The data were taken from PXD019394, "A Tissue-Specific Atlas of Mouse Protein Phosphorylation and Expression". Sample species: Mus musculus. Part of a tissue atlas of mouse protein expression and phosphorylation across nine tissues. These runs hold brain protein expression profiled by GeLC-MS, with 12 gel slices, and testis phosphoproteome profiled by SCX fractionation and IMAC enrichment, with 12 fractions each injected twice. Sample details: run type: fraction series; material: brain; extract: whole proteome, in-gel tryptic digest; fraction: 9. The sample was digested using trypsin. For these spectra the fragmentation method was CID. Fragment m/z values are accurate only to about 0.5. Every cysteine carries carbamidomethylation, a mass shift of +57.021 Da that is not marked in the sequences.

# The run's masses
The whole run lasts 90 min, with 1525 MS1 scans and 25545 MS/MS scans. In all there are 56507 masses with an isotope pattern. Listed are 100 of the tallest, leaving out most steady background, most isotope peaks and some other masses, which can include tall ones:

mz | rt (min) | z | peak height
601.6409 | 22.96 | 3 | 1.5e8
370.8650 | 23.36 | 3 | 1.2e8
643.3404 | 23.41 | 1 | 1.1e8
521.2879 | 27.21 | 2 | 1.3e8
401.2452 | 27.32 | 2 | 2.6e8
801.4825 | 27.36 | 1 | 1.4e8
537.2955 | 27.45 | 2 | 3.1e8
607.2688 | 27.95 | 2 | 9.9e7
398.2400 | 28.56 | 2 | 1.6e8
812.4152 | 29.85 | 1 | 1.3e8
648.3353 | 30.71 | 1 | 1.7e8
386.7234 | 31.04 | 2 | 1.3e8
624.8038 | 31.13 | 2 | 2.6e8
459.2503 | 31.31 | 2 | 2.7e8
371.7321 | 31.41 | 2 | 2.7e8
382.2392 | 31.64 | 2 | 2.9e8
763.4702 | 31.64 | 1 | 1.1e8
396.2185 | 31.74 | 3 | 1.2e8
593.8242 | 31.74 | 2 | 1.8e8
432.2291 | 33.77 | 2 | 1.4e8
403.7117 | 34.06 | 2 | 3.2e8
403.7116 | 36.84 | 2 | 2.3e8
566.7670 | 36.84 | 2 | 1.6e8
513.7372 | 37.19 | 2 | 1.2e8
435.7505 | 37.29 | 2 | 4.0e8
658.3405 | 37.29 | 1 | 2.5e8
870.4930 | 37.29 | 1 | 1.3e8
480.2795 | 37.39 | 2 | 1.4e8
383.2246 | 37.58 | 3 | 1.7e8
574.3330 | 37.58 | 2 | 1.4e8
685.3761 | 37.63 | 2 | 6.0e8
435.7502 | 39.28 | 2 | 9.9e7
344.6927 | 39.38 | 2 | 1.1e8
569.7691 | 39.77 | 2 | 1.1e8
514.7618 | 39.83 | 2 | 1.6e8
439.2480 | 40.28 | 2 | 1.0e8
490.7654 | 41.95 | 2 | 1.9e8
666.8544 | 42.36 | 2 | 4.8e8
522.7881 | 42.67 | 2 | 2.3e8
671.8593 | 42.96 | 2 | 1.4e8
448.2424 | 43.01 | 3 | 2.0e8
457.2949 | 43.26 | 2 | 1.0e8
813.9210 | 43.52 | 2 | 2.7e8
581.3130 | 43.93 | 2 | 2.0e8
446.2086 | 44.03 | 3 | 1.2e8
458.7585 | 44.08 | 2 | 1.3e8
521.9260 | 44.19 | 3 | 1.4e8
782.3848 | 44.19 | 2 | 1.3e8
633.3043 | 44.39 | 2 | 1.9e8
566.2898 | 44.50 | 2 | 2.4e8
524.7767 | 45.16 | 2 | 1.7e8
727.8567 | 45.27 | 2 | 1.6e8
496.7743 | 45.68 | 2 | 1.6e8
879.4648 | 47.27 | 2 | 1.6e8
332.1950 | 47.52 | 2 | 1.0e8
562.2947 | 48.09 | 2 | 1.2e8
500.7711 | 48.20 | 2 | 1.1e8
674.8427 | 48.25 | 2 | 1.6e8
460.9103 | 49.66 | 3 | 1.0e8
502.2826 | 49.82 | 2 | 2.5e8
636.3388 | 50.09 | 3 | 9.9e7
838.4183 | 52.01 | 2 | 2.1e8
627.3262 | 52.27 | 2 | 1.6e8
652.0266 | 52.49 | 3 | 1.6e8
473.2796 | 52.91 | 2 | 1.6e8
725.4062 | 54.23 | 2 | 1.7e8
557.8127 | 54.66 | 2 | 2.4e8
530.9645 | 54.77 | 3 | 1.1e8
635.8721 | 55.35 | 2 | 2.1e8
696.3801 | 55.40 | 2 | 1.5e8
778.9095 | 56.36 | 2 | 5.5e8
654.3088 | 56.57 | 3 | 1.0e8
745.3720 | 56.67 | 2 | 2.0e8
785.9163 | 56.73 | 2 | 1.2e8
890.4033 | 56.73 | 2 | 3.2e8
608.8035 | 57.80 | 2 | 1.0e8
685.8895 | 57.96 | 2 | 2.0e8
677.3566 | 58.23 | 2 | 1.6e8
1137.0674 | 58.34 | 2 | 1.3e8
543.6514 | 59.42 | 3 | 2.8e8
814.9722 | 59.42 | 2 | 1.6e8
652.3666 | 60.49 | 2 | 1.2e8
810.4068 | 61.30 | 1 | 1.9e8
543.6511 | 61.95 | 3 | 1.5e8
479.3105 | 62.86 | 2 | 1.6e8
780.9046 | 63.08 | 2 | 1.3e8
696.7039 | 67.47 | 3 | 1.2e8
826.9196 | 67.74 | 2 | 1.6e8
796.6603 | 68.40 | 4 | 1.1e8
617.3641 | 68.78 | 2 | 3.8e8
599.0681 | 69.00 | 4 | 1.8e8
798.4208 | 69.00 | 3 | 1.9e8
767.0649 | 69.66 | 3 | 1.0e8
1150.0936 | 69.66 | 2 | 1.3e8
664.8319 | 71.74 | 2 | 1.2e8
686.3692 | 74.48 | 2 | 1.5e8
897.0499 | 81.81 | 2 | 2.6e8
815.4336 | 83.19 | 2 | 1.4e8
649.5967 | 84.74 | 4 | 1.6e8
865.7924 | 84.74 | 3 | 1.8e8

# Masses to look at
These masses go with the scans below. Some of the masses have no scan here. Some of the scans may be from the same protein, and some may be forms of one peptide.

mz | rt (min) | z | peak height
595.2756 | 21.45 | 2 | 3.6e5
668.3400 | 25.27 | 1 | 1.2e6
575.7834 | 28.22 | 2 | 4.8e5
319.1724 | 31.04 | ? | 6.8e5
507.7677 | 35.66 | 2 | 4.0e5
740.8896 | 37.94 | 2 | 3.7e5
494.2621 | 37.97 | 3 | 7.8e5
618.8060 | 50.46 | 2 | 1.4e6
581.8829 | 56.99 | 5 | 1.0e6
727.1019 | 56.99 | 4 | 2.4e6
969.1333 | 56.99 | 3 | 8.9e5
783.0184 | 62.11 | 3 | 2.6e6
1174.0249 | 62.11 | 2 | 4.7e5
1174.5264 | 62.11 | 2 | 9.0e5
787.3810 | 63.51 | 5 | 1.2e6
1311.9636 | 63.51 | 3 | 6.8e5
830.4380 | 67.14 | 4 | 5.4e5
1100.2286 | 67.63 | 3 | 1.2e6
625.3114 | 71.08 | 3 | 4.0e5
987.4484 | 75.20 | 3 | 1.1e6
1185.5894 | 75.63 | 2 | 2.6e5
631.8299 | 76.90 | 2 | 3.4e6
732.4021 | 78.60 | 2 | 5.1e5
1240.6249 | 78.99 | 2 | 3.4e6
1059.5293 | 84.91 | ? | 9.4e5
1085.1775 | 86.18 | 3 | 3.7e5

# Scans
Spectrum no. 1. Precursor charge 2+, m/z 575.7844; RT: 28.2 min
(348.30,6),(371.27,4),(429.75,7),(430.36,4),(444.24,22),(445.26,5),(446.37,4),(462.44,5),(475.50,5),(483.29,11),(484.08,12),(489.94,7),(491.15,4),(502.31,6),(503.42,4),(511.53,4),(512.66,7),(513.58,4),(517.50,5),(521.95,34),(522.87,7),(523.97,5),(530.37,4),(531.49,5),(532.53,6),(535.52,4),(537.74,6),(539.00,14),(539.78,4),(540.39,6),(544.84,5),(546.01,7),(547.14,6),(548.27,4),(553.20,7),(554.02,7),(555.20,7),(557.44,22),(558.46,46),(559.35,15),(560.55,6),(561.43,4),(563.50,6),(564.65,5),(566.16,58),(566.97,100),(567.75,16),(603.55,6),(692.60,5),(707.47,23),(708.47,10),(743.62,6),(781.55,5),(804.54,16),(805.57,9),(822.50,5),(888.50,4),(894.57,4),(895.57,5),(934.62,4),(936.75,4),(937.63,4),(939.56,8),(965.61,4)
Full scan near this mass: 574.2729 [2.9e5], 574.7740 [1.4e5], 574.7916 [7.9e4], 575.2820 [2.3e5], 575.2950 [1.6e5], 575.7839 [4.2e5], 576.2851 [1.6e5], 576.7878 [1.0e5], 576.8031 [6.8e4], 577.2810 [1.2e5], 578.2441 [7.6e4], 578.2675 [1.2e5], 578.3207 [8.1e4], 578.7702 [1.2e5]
What each peak is: 707.47 y_6; 822.50 y_7 +N[+0.9840]; 444.24 b_4; 804.54 y_7-H2O; 483.29 b_5-H2O; 484.08 b_5-NH3; 566.97 precursor-H2O(2+); 445.26 b_4+i; 708.47 y_6+i; 805.57 y_7-H2O+i
Candidate: GRDN[+0.9840]GQFLSR
Probability: 0.95

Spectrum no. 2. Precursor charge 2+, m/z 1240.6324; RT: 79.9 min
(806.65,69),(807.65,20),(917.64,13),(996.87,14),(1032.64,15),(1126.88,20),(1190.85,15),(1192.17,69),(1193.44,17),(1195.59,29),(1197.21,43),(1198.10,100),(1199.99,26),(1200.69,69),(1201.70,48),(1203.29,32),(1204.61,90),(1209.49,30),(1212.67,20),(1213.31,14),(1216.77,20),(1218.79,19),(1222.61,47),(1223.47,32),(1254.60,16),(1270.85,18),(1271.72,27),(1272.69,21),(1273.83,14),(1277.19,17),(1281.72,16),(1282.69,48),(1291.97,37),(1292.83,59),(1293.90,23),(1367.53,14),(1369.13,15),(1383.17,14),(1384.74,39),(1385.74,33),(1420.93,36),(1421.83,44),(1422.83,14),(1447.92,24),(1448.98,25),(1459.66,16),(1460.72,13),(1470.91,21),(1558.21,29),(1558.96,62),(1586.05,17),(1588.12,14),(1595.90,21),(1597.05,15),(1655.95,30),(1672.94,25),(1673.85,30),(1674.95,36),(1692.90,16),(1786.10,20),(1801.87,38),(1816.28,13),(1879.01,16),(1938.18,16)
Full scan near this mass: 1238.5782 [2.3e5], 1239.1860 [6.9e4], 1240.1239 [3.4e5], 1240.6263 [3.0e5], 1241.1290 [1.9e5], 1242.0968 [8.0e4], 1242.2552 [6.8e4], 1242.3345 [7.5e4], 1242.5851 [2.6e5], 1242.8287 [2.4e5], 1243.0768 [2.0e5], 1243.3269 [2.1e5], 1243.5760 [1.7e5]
What each peak is: 806.65 y_6; 1447.92 y_12; 996.87 y_16(2+); 1126.88 y_18(2+) +FI; 917.64 b_7; 1032.64 b_8 +D; 1459.66 b_12; 1558.96 b_13 +V; 1673.85 b_14 +D; 1655.95 b_14-H2O; 807.65 y_6+i; 1448.98 y_12+i; 1460.72 b_12+i
Candidate: NIFIYHEDGKEIVDWFNALR selected as M+1
Probability: 0.35

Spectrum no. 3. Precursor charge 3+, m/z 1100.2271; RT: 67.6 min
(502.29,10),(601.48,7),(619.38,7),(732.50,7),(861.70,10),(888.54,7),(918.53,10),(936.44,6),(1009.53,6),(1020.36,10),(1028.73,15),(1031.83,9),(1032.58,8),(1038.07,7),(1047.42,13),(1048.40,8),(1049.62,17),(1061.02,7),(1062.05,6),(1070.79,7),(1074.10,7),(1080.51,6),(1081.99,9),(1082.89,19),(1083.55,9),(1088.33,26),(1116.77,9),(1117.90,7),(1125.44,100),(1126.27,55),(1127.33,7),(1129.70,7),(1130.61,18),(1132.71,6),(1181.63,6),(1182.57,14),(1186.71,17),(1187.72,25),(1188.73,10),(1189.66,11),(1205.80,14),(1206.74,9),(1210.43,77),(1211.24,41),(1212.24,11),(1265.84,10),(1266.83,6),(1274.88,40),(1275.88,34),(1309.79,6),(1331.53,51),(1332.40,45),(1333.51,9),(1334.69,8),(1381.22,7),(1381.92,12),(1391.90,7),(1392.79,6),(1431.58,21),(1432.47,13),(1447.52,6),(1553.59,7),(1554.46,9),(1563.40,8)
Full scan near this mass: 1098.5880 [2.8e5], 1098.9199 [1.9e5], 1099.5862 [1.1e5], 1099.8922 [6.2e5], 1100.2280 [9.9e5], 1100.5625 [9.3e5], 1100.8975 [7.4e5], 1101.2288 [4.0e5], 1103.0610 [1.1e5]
What each peak is: 1205.80 y_11; 1391.90 y_12 +W; 1020.36 y_18(2+); 1125.44 y_20(2+) +PL; 1181.63 y_21(2+) +L; 1210.43 y_22(2+) +G; 1274.88 y_23(2+) +E; 1331.53 y_24(2+) +L; 1431.58 y_26(2+) +TV; 936.44 b_9; 1049.62 b_10 +L; 1047.42 b_19(2+); 1187.72 y_11-H2O; 1265.84 y_23-H2O(2+); 619.38 b_6-H2O; 732.50 b_7-H2O; 918.53 b_9-H2O; 1038.07 b_19-H2O(2+); 1188.73 y_11-H2O+i; 1206.74 y_11+i; 1392.79 y_12+i
Candidate: ESGYTVLEGLPLSTQGHHWPHGITIVTPDR selected as M+1
Probability: 0.45
Competing matches: ESGYTVLEGLPLSTQ[+0.9840]GHHWPHGITIVTPDR [0.45]

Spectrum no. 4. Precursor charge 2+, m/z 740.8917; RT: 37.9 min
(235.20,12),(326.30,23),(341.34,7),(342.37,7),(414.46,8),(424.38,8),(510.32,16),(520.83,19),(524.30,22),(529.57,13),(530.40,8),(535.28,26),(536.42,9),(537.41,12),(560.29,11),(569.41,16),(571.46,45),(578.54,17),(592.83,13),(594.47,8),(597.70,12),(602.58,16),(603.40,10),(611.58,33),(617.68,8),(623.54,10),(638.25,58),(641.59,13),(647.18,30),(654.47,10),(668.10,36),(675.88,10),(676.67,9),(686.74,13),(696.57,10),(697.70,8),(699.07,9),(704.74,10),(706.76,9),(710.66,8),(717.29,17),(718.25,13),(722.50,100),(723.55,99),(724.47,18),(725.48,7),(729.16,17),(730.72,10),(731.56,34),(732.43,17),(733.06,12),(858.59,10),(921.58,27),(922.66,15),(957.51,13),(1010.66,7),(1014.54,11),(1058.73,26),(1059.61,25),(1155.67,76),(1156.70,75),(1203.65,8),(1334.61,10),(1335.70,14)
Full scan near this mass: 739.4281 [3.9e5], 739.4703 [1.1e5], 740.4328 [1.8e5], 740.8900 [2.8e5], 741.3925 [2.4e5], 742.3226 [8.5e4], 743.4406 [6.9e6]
What each peak is: 524.30 y_4; 623.54 y_5 +V; 921.58 y_8 +GLQ; 1155.67 y_10 +PH; 578.54 y_10(2+); 647.18 y_11(2+) +H; 326.30 b_3 +MGH; 560.29 b_5 +PH; 858.59 b_8 +GLQ; 957.51 b_9 +V; 611.58 b_11(2+) +TY; 1334.61 b_12 +L; 668.10 b_12(2+); 1203.65 b_11-H2O; 1058.73 y_9 or b_10; 731.56 precursor-H2O(2+); 922.66 y_8+i
Candidate: MGHPHGLQVTYLK
Probability: 0.99

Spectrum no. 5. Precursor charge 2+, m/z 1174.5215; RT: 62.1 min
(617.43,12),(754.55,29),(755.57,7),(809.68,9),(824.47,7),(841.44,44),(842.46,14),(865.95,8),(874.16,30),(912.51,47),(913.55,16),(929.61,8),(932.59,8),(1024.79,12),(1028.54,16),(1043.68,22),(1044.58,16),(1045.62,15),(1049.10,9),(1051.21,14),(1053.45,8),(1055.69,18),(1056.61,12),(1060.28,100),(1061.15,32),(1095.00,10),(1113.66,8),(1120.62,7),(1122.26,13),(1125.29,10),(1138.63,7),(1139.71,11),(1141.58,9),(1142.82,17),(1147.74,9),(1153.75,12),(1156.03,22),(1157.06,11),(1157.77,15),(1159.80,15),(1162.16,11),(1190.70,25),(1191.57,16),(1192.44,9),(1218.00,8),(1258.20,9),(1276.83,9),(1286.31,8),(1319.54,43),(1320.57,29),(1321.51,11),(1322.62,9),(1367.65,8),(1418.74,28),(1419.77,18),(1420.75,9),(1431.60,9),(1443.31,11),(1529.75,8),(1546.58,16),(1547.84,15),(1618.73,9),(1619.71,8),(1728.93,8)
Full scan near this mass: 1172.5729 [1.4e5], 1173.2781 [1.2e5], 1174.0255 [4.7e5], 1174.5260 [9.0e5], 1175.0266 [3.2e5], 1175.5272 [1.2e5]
What each peak is: 617.43 y_6; 754.55 y_7 +H; 841.44 y_8 +S; 912.51 y_9 +A; 1043.68 y_10 +M; 1190.70 y_11 +F; 1319.54 y_12 +E; 1418.74 y_13 +V; 1546.58 y_14 +Q; 809.68 y_15(2+) +A; 874.16 y_16(2+) +E; 1024.79 y_18(2+) +WD; 1060.28 y_19(2+) +A; 929.61 b_8; 1028.54 b_9 +V; 1157.77 b_10 +E; 865.95 b_15(2+); 824.47 y_8-NH3; 1529.75 y_14-NH3; 1728.93 y_16-H2O; 1139.71 b_10-H2O; 755.57 y_7+i; 842.46 y_8+i; 913.55 y_9+i; 1044.58 y_10+i; 1191.57 y_11+i; 1320.57 y_12+i; 1419.77 y_13+i
Candidate: LDAWDEAQVEFMASHGNEAAR selected as M+1
Probability: 0.80
Competing matches: LDAWDEAQVEFMASHGN[+0.9840]EAAR [0.20]

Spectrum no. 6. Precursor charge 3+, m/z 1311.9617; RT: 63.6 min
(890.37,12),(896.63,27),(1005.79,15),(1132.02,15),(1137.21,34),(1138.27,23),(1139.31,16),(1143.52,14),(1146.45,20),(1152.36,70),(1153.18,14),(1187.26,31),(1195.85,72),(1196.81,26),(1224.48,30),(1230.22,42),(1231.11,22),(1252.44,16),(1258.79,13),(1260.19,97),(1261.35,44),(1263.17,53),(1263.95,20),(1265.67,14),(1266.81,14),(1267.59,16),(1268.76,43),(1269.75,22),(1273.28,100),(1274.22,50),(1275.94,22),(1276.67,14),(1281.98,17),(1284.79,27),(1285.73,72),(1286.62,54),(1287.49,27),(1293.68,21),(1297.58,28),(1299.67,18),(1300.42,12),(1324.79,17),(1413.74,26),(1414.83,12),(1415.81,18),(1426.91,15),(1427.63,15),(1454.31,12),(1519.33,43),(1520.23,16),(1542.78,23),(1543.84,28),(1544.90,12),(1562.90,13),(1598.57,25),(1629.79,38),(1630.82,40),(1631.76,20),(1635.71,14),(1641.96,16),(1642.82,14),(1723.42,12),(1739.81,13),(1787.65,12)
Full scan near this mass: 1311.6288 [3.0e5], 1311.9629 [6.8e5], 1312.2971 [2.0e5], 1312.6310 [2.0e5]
What each peak is: 896.63 y_8; 1285.73 y_11 +PYE; 1413.74 y_12 +K; 1542.78 y_13 +E; 1641.96 y_14 +V; 1152.36 y_19(2+); 1426.91 y_24(2+); 1273.28 y_33(3+); 1297.58 b_12; 1146.45 b_20(2+); 1324.79 b_23(2+) +VEK; 1519.33 b_26(2+) +PYE; 1562.90 b_27(2+) +S; 1723.42 b_30(2+) +YTG; 1787.65 b_31(2+) +Q; 1230.22 b_32(3+) +N; 1263.17 b_33(3+) +V; 1187.26 b_21-H2O(2+); 1267.59 y_11-H2O or y_33-H2O(3+); 1286.62 y_11+i; 1414.83 y_12+i; 1642.82 y_14+i
Candidate: DLARPGEITQSQ[+0.9840]AFDFEFTHVEKPYESYTGQNVK selected as M+1
Probability: 0.55
Competing matches: DLARPGEITQ[+0.9840]SQAFDFEFTHVEKPYESYTGQNVK selected as M+1 [0.15]; DLARPGEITQSQAFDFEFTHVEKPYESYTGQN[+0.9840]VK selected as M+1 [0.10]

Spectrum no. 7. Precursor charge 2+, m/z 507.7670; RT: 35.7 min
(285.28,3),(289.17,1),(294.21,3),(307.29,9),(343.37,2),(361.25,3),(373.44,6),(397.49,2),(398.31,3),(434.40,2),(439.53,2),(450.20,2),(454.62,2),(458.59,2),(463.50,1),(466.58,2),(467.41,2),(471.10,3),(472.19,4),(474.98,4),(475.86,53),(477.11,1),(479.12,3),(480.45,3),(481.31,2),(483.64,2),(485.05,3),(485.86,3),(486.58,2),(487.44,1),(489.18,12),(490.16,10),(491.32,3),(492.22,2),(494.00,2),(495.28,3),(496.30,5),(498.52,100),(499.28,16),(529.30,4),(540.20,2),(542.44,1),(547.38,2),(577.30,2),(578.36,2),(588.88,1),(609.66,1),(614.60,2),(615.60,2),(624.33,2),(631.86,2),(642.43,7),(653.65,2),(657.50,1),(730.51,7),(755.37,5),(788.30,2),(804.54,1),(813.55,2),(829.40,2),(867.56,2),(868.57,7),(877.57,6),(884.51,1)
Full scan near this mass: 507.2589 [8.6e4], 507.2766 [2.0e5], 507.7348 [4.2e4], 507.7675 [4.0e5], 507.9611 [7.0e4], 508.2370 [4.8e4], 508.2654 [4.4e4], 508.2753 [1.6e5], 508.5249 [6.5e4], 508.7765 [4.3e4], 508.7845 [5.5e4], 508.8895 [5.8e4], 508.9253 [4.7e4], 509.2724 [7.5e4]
What each peak is: 373.44 y_3 +IIK; 730.51 y_6 +EID; 877.57 y_7 +M[+15.9949]; 285.28 b_2 +HM[+15.9949]; 642.43 b_5 +EID; 755.37 b_6 +I; 868.57 b_7 +I; 624.33 b_5-H2O; 498.52 precursor-H2O(2+)
Candidate: HM[+15.9949]EIDIIK
Probability: 0.85

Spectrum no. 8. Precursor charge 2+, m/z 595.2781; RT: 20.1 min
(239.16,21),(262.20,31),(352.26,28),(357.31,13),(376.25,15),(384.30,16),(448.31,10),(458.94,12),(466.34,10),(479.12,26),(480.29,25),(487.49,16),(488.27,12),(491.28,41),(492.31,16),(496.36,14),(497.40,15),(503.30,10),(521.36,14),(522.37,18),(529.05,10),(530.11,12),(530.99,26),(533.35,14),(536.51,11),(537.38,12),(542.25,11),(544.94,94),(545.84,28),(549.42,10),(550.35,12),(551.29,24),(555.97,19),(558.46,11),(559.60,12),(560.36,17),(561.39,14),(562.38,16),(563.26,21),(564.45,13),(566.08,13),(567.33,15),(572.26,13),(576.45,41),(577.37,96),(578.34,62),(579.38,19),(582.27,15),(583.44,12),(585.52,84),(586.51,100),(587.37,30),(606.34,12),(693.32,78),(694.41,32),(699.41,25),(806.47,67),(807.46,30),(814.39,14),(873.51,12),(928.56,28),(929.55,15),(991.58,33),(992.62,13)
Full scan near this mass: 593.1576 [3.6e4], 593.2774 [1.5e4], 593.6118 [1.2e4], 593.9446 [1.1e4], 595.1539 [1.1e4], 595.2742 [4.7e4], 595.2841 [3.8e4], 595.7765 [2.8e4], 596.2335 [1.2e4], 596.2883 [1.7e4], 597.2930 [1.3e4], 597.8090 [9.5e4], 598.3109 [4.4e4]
What each peak is: 262.20 y_2 +SR; 376.25 y_3 +N; 491.28 y_4 +N[+0.9840]; 606.34 y_5 +D; 693.32 y_6 +S; 806.47 y_7 +L; 991.58 y_9 +GQ; 496.36 y_9(2+); 544.94 y_10(2+) +P; 384.30 b_4; 497.40 b_5 +L; 699.41 b_7 +SD; 814.39 b_8 +N[+0.9840]; 928.56 b_9 +N; 567.33 b_6-NH3; 586.51 precursor-H2O(2+); 492.31 y_4+i; 694.41 y_6+i; 807.46 y_7+i; 929.55 b_9+i; 992.62 y_9+i
Candidate: TPGQLSDN[+0.9840]NSR
Probability: 0.85
Competing matches: TPGQLSDNN[+0.9840]SR [0.10]

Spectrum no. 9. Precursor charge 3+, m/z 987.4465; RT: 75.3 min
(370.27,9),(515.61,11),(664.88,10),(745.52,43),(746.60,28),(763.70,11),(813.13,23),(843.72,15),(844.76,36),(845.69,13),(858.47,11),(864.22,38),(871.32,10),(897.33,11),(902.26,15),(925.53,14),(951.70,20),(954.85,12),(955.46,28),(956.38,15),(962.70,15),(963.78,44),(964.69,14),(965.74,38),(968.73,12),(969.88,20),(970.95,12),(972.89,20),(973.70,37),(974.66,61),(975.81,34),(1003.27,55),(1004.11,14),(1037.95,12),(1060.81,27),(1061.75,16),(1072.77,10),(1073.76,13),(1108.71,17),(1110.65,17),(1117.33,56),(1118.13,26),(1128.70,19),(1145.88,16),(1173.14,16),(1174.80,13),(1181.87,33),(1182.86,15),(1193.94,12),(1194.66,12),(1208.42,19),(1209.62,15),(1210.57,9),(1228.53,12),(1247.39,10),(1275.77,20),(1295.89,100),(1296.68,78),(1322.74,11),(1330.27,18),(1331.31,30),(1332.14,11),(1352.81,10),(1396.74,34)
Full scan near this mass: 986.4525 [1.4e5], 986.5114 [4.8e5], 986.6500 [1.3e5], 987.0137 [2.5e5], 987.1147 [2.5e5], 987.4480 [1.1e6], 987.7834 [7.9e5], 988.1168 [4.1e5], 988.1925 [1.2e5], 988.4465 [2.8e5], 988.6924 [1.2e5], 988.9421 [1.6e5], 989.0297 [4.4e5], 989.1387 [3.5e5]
What each peak is: 974.66 y_17(2+); 1003.27 y_18(2+) +G; 1117.33 y_20(2+) +LD; 745.52 y_20(3+); 1181.87 y_21(2+) +E; 1295.89 y_23(2+) +PM; 1396.74 y_25(2+) +SN; 963.78 y_26(3+) +P; 370.27 b_4; 955.46 b_9; 965.74 b_18(2+); 956.38 b_9+i
Candidate: APSNPMELDGFDLEDALDDRN[+0.9840]DLDGPK
Probability: 0.70
Competing matches: APSNPMELDGFDLEDALDDRNDLDGPK selected as M+1 [0.10]

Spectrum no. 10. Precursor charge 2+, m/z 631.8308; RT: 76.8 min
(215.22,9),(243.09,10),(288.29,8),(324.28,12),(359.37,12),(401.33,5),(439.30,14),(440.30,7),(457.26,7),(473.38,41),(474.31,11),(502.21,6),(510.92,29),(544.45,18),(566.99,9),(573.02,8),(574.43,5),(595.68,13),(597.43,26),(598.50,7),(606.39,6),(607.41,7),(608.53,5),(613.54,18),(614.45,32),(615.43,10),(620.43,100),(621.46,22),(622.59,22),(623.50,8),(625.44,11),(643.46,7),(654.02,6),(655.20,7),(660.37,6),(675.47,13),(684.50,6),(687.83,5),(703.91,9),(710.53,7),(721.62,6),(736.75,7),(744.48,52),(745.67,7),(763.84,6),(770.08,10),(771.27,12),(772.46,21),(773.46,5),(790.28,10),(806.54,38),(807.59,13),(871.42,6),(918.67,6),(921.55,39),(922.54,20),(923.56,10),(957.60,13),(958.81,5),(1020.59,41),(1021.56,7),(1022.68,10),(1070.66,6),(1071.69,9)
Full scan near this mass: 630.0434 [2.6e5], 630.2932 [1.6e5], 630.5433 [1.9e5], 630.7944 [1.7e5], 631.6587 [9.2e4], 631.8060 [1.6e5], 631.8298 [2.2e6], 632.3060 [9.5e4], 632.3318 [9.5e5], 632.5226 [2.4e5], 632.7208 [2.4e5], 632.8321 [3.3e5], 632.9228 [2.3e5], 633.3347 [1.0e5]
What each peak is: 288.29 y_2 +LR; 359.37 y_3 +A; 473.38 y_4 +N; 620.43 y_5 +F; 806.54 y_6 +W; 921.55 y_7 +D; 1020.59 y_8 +V; 510.92 y_8(2+); 243.09 b_2 +EI; 457.26 b_4 +VD; 643.46 b_5 +W; 324.28 b_3-H2O; 439.30 b_4-H2O; 625.44 b_5-H2O; 772.46 b_6-H2O; 957.60 b_8-H2O; 1070.66 b_9-H2O; 1071.69 b_9-NH3; 215.22 a_2; 474.31 y_4+i; 621.46 y_5+i; 807.59 y_6+i; 922.54 y_7+i; 1021.56 y_8+i
Candidate: EIVDWFNALR
Probability: 0.99

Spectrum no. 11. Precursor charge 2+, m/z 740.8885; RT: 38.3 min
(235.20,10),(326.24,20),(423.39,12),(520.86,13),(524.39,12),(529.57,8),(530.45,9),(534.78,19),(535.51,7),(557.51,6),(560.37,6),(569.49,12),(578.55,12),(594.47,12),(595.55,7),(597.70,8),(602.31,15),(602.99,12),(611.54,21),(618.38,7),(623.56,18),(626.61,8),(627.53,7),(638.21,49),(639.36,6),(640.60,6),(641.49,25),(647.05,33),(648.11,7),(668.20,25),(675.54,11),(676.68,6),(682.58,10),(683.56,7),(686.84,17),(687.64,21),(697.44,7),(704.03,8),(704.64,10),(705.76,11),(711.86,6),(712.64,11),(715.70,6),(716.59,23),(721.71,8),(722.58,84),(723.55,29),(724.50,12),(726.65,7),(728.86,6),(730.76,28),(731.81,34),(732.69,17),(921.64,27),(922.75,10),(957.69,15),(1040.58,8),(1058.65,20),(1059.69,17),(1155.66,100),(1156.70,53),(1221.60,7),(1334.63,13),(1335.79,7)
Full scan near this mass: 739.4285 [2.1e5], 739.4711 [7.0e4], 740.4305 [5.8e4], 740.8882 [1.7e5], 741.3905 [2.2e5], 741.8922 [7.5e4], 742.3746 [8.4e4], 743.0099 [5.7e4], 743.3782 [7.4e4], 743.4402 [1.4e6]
Same precursor as scan 4 and at about the same time. Recurring here: that scan's b_12, b_12(2+), y_4, y_5, y_8, y_10, y_10(2+) and y_11(2+).
What each peak is: 524.39 y_4; 623.56 y_5 +V; 921.64 y_8 +GLQ; 1155.66 y_10 +PH; 578.55 y_10(2+); 647.05 y_11(2+) +H; 675.54 y_12(2+) +G; 326.24 b_3 +MGH; 560.37 b_5 +PH; 957.69 b_9; 1221.60 b_11 +TY; 611.54 b_11(2+); 1334.63 b_12 +L; 668.20 b_12(2+); 638.21 y_11-H2O(2+); 423.39 y_3 or b_4; 1058.65 b_10 or y_9; 731.81 precursor-H2O(2+); 922.75 y_8+i; 1156.70 y_10+i; 1335.79 b_12+i
Candidate: MGHPHGLQVTYLK
Probability: 0.99

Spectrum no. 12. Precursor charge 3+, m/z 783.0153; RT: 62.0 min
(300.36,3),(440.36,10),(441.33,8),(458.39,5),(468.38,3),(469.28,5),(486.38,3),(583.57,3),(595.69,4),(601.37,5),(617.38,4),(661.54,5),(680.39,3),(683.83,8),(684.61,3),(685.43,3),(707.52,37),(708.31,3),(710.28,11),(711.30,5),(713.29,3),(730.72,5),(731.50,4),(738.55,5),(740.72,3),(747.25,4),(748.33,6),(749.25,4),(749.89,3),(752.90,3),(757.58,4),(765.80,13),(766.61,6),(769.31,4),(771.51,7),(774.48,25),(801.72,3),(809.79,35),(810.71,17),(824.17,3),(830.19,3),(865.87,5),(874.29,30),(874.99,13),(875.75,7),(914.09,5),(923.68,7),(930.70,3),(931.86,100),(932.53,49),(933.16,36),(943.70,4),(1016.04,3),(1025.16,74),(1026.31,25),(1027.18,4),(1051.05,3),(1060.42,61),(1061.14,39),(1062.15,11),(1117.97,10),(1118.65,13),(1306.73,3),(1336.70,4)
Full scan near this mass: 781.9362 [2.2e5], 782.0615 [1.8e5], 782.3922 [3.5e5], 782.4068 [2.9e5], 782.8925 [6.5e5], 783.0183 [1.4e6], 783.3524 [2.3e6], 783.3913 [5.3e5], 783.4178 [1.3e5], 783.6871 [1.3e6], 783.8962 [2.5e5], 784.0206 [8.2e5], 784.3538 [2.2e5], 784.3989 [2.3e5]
What each peak is: 617.38 y_6; 595.69 y_11(2+); 710.28 y_13(2+) +VE; 809.79 y_15(2+) +AQ; 874.29 y_16(2+) +E; 931.86 y_17(2+) +D; 1060.42 y_19(2+) +AW; 1117.97 y_20(2+) +D; 486.38 b_4; 601.37 b_5 +D
Candidate: LDAWDEAQVEFMASHGNEAAR
Probability: 0.99

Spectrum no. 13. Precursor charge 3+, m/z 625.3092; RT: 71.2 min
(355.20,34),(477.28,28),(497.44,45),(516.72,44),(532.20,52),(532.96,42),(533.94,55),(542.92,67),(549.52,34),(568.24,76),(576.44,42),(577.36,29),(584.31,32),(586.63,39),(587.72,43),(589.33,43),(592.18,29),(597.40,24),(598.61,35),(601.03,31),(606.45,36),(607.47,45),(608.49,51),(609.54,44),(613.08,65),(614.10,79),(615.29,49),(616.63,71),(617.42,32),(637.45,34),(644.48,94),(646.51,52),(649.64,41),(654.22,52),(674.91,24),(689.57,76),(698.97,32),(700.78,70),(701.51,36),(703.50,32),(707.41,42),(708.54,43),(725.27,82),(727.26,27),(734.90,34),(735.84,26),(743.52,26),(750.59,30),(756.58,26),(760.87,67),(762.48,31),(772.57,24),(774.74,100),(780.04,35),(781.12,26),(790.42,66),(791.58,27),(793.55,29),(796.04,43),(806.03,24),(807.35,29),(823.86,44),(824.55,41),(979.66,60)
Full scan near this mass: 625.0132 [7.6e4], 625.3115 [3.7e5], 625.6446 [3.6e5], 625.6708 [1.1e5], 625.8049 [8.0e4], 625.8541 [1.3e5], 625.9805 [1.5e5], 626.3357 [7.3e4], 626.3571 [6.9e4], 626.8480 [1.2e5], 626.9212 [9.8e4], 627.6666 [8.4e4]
What each peak is: 589.33 y_7; 646.51 y_8 +G; 703.50 y_9 +G; 654.22 y_16(2+); 689.57 y_17(2+) +A; 725.27 y_18(2+) +A; 760.87 y_19(2+) +A; 796.04 y_20(2+) +A; 355.20 b_4; 497.44 b_6 +AA; 586.63 b_14(2+); 700.78 b_18(2+); 756.58 y_10-H2O; 793.55 b_10-H2O; 727.26 b_19-H2O(2+); 806.03 b_21-H2O(2+); 532.20 y_6 or y_13(2+)
Candidate: [+42.0106]-AVAAAAAATAMSAAGGGGASAAR
Probability: 0.90

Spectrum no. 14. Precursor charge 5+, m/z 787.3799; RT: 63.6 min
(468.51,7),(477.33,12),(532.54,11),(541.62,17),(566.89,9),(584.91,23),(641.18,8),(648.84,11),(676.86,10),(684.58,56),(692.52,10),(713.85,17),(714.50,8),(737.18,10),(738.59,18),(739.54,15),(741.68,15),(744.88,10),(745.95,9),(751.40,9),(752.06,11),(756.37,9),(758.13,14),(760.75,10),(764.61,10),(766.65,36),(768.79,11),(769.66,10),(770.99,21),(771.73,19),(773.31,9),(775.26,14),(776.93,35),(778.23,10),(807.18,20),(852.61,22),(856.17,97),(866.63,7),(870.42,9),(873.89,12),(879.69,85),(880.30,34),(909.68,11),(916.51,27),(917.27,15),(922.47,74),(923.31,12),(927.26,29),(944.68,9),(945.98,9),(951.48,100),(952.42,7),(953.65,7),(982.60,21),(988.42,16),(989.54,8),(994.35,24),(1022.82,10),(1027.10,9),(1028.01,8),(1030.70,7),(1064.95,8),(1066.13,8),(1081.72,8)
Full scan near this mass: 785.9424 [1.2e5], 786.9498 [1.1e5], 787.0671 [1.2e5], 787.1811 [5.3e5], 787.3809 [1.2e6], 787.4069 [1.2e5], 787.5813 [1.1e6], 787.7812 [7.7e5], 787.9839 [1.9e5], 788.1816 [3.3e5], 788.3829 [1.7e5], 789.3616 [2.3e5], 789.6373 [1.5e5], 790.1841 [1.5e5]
What each peak is: 856.17 y_21(3+); 879.69 y_22(3+) +A; 922.47 y_23(3+) +Q; 951.48 y_24(3+) +S; 477.33 b_9(2+); 584.91 b_11(2+) +QS; 648.84 b_12(2+) +Q; 684.58 b_13(2+) +A; 758.13 b_14(2+) +F; 1027.10 b_18(2+)
Candidate: DLARPGEITQSQAFDFEFTHVEKPYESYTGQNVK selected as M+1
Probability: 0.60
Competing matches: DLARPGEITQSQAFDFEFTHVEKPYESYTGQN[+0.9840]VK [0.10]; DLARPGEITQSQAFDFEFTHVEKPYESYTGQ[+0.9840]NVK [0.05]

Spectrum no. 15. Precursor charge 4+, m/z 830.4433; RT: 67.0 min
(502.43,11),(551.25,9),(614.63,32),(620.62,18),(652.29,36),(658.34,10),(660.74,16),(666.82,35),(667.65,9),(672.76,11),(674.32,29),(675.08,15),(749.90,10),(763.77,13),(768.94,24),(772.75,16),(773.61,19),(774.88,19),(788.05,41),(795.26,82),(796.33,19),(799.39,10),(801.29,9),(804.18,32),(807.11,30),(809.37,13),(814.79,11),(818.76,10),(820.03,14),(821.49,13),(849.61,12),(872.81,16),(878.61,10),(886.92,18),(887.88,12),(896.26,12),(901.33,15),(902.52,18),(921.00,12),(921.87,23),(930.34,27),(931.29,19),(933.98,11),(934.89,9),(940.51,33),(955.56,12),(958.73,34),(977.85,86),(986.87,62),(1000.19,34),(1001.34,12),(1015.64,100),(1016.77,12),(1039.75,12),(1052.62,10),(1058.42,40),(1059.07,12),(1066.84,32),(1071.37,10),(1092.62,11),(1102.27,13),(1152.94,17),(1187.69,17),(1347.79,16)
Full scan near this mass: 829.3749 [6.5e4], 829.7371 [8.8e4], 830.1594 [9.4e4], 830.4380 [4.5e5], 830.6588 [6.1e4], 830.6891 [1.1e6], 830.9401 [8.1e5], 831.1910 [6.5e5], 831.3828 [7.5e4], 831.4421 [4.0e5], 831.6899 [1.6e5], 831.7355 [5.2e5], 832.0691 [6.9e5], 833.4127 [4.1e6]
What each peak is: 502.43 y_4; 773.61 y_7 +SAL; 958.73 y_10 +GGA; 1015.64 y_11 +G; 1187.69 y_13 +N[+0.9840]G; 1347.79 y_14 +C; 774.88 y_16(2+) +SI; 886.92 b_17(2+); 930.34 b_18(2+) +S; 986.87 b_19(2+) +I; 1066.84 b_20(2+) +C; 1152.94 b_22(2+) +N[+0.9840]G; 788.05 b_23(3+) +G; 807.11 b_24(3+) +G; 977.85 b_30(3+) or b_19-H2O(2+); 1016.77 y_11+i
Candidate: IVVHMAHALKPGEFGLASICN[+0.9840]GGGGASALLIEK
Probability: 0.20
Competing matches: IVVHMAHALKPGEFGLASICNGGGGASALLIEK selected as M+1 [0.10]

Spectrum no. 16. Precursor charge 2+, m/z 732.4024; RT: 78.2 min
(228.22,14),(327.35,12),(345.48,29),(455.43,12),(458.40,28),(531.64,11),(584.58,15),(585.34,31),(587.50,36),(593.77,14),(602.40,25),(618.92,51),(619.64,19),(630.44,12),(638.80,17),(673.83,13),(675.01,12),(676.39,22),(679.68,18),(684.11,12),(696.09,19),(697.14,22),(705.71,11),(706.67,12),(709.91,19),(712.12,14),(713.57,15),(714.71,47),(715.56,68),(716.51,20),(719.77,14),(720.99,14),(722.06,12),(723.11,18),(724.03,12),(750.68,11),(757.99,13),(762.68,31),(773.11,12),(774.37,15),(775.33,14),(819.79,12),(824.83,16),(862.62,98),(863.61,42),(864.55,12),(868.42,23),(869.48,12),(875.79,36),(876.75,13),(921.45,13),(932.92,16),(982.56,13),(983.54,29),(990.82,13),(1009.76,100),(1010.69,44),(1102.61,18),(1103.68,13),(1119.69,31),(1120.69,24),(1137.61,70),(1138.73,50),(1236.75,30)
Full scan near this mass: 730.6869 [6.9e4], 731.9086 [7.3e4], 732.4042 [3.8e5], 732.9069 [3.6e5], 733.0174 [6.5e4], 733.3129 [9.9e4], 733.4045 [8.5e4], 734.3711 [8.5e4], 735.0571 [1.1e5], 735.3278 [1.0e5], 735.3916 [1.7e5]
What each peak is: 345.48 y_3 +GLR; 458.40 y_4 +L; 587.50 y_5 +E; 715.56 y_6 +Q; 862.62 y_7 +F; 1009.76 y_8 +F; 1137.61 y_9 +Q; 1236.75 y_10 +V; 618.92 y_10(2+); 228.22 b_2 +LN; 327.35 b_3 +V; 455.43 b_4 +Q; 602.40 b_5 +F; 1119.69 b_9; 585.34 b_5-NH3; 1102.61 b_9-NH3; 716.51 y_6+i; 863.61 y_7+i; 1010.69 y_8+i; 1103.68 b_9-NH3+i; 1138.73 y_9+i
Candidate: LNVQFFQELGLR
Probability: 0.99

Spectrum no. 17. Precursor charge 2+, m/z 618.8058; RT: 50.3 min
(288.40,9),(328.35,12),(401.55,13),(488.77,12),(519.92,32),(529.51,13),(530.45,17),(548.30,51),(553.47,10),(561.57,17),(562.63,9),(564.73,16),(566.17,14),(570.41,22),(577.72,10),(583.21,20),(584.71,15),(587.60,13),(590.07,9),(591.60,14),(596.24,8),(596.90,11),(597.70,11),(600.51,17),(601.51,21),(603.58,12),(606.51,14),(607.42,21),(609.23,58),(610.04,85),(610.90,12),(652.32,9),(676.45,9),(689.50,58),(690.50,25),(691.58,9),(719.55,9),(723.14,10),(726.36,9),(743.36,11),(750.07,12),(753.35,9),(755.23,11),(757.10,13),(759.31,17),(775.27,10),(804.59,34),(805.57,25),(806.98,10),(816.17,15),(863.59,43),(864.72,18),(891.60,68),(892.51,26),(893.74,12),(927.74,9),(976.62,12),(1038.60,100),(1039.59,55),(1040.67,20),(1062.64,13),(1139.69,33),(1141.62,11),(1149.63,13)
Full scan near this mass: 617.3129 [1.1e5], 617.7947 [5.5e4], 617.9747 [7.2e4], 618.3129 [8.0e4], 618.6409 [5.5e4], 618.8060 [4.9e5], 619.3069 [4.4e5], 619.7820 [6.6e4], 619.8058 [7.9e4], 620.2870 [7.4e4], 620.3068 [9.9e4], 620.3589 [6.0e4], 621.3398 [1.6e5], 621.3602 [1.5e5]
What each peak is: 288.40 y_2 +LR; 529.51 y_4 +QL; 689.50 y_5 +C; 804.59 y_6 +D; 891.60 y_7 +S; 1038.60 y_8 +F; 519.92 y_8(2+); 1139.69 y_9 +T; 570.41 y_9(2+); 548.30 b_5; 1062.64 b_9; 328.35 b_3-H2O; 610.04 precursor-H2O(2+); 690.50 y_5+i; 892.51 y_7+i; 1039.59 y_8+i
Candidate: PTFSDCQLLR
Probability: 0.99

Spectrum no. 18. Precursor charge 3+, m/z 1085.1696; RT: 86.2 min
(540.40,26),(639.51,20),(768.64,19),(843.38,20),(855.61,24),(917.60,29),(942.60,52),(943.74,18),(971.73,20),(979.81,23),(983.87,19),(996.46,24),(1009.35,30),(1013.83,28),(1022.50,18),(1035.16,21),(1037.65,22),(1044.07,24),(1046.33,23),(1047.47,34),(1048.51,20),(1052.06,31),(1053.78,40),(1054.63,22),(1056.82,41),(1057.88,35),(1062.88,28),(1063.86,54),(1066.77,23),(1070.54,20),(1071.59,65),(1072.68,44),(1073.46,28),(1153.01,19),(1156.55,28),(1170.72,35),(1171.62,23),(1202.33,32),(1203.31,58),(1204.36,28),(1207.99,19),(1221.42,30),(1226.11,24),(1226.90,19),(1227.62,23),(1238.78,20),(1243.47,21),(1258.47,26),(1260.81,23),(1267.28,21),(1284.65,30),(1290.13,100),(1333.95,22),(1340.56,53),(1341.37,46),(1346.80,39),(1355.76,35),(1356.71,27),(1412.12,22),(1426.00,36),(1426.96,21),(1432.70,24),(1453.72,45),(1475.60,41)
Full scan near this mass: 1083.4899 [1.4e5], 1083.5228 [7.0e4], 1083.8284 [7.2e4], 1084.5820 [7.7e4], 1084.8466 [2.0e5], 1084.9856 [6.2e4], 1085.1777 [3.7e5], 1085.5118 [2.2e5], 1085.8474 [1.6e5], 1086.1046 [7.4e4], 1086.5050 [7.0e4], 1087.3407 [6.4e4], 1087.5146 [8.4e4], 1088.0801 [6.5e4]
What each peak is: 540.40 y_4; 639.51 y_5 +V; 768.64 y_6 +E; 855.61 y_7 +S; 942.60 y_8 +S; 1071.59 y_9 +E; 1170.72 y_10 +V; 843.38 y_15(2+); 1221.42 y_22(2+); 1290.13 y_23(2+) +H; 1346.80 y_24(2+) +I; 1412.12 y_25(2+) +M; 1009.35 y_27(3+) +AM; 1227.62 b_11; 1340.56 b_12 +L; 1453.72 b_13 +I; 1156.55 b_21(2+); 1426.00 b_26(2+); 1475.60 b_27(2+) +V; 943.74 y_8+i; 1072.68 y_9+i; 1171.62 y_10+i; 1341.37 b_12+i
Candidate: DLAMMIHDQGDLIDSIEAN[+0.9840]VESSEVHVER
Probability: 0.65

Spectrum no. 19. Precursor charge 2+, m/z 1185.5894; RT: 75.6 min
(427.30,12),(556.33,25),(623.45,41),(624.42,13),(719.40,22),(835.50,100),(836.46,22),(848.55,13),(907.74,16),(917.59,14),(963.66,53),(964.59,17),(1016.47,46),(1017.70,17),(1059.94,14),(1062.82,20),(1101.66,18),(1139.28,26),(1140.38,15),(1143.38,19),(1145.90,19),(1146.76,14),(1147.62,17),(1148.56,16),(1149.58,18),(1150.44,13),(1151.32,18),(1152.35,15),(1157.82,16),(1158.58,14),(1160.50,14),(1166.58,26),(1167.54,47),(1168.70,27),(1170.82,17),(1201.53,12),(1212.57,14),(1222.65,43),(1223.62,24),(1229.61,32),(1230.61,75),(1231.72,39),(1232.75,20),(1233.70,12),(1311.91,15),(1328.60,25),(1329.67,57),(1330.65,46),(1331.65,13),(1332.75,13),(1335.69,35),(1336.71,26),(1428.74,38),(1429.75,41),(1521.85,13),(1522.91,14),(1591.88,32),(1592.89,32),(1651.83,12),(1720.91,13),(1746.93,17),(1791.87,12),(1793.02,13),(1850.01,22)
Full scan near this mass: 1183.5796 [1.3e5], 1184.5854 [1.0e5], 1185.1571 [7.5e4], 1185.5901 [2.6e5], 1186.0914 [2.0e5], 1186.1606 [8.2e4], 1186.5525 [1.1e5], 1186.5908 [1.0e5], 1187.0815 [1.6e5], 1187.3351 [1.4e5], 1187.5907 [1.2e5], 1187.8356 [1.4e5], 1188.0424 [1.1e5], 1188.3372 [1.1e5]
What each peak is: no assignments
Candidate: no confident match

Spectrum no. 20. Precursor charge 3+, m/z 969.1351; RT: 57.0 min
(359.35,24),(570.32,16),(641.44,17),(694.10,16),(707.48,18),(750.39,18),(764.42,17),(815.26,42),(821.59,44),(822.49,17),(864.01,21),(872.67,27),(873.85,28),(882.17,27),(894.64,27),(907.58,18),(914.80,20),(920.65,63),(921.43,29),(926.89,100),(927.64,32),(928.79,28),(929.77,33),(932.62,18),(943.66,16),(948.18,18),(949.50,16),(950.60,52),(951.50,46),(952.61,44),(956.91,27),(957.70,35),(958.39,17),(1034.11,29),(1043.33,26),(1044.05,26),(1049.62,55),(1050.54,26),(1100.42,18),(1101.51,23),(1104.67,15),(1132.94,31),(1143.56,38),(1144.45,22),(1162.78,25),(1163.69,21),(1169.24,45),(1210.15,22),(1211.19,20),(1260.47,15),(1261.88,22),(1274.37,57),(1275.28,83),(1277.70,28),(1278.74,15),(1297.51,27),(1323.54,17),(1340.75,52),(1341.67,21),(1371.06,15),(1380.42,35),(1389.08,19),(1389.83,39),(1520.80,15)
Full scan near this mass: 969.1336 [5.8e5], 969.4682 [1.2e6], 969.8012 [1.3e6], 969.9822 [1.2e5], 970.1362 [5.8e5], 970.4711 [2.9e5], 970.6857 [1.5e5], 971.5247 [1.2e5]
What each peak is: 359.35 y_3 +PDK; 707.48 y_6 +GYK; 764.42 y_7 +G; 821.59 y_8 +G; 950.60 y_9 +E; 1049.62 y_10 +V; 1162.78 y_11 +I; 1277.70 y_12 +D; 882.17 y_16(2+); 1104.67 y_20(2+); 1132.94 y_21(2+) +G; 1261.88 y_24(2+) +GEA; 1297.51 y_25(2+) +A; 1340.75 y_26(2+) +S; 926.89 y_27(3+) +P; 570.32 b_6; 641.44 b_7 +A; 1143.56 b_12; 694.10 b_14(2+) +KD; 750.39 b_15(2+) +L; 815.26 b_16(2+) +E; 872.67 b_17(2+) +D; 1043.33 b_20(2+) +IVE; 1100.42 b_22(2+) +GG; 1210.15 b_24(2+) +GY; 1274.37 b_25(2+) +K; 1380.42 b_27(2+) +PD; 932.62 y_9-H2O; 1034.11 b_20-H2O(2+); 822.49 y_8+i; 1050.54 y_10+i; 1144.45 b_12+i; 1163.69 y_11+i; 1278.74 y_12+i
Candidate: KPSAGEAGGWSDKDLEDIVEGGGYKPDK
Probability: 0.99

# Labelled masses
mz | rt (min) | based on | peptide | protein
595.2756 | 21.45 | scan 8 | TPGQLSDN[+0.9840]NSR (site uncertain) | Vps26b
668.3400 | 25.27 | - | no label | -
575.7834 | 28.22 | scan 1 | GRDN[+0.9840]GQFLSR | Adap1
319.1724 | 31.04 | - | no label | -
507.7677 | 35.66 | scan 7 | HM[+15.9949]EIDIIK | Vps26b
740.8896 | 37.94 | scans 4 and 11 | MGHPHGLQVTYLK | Adap1
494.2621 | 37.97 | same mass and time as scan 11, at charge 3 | MGHPHGLQVTYLK | Adap1
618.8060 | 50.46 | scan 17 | PTFSDCQLLR | Adap1
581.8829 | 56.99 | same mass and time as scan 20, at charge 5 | KPSAGEAGGWSDKDLEDIVEGGGYKPDK | Cd99l2
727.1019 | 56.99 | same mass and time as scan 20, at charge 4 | KPSAGEAGGWSDKDLEDIVEGGGYKPDK | Cd99l2
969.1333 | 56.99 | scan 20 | KPSAGEAGGWSDKDLEDIVEGGGYKPDK | Cd99l2
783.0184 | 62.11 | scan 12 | LDAWDEAQVEFMASHGNEAAR | Adap1
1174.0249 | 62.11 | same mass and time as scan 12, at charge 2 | LDAWDEAQVEFMASHGNEAAR | Adap1
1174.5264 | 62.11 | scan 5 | LDAWDEAQVEFMASHGNEAAR selected as M+1 (uncertain) | Adap1
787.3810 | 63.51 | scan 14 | DLARPGEITQSQAFDFEFTHVEKPYESYTGQNVK selected as M+1 (uncertain) | Vps26b, if the peptide is right
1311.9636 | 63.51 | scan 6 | DLARPGEITQSQ[+0.9840]AFDFEFTHVEKPYESYTGQNVK selected as M+1 (uncertain) | Vps26b, if the peptide is right
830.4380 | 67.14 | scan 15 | IVVHMAHALKPGEFGLASICN[+0.9840]GGGGASALLIEK (only a guess) | Acat1, if the peptide is right
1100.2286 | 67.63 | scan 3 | ESGYTVLEGLPLSTQGHHWPHGITIVTPDR selected as M+1 (uncertain) | Adap1
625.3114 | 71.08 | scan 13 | [+42.0106]-AVAAAAAATAMSAAGGGGASAAR | Adprs
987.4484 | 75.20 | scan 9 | APSNPMELDGFDLEDALDDRN[+0.9840]DLDGPK (uncertain) | Cd99l2, if the peptide is right
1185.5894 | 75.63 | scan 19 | no label | -
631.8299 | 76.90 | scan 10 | EIVDWFNALR | Adap1
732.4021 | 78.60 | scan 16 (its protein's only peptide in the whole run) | LNVQFFQELGLR | Mterf2 (rests on one peptide)
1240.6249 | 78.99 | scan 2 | NIFIYHEDGKEIVDWFNALR selected as M+1 (only a guess) | Adap1, if the peptide is right
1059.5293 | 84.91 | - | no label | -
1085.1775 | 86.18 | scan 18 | DLAMMIHDQGDLIDSIEAN[+0.9840]VESSEVHVER (uncertain) | Stx12, if the peptide is right

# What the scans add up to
- Scans 1, 3, 4, 5, 10, 11, 12 and 17: 6 peptides of ArfGAP with dual PH domains 1 (Adap1, E9PY16). These scans cover residues 62-82, 96-105, 140-149, 189-201, 217-226 and 303-332 of its 374 residues. Scan 2 may belong here too.
- Scans 7 and 8: 2 peptides of Vacuolar protein sorting-associated protein 26B (Vps26b, Q8C0E2). These scans cover residues 204-211 and 325-335 of its 336 residues. Scans 6 and 14 may belong here too.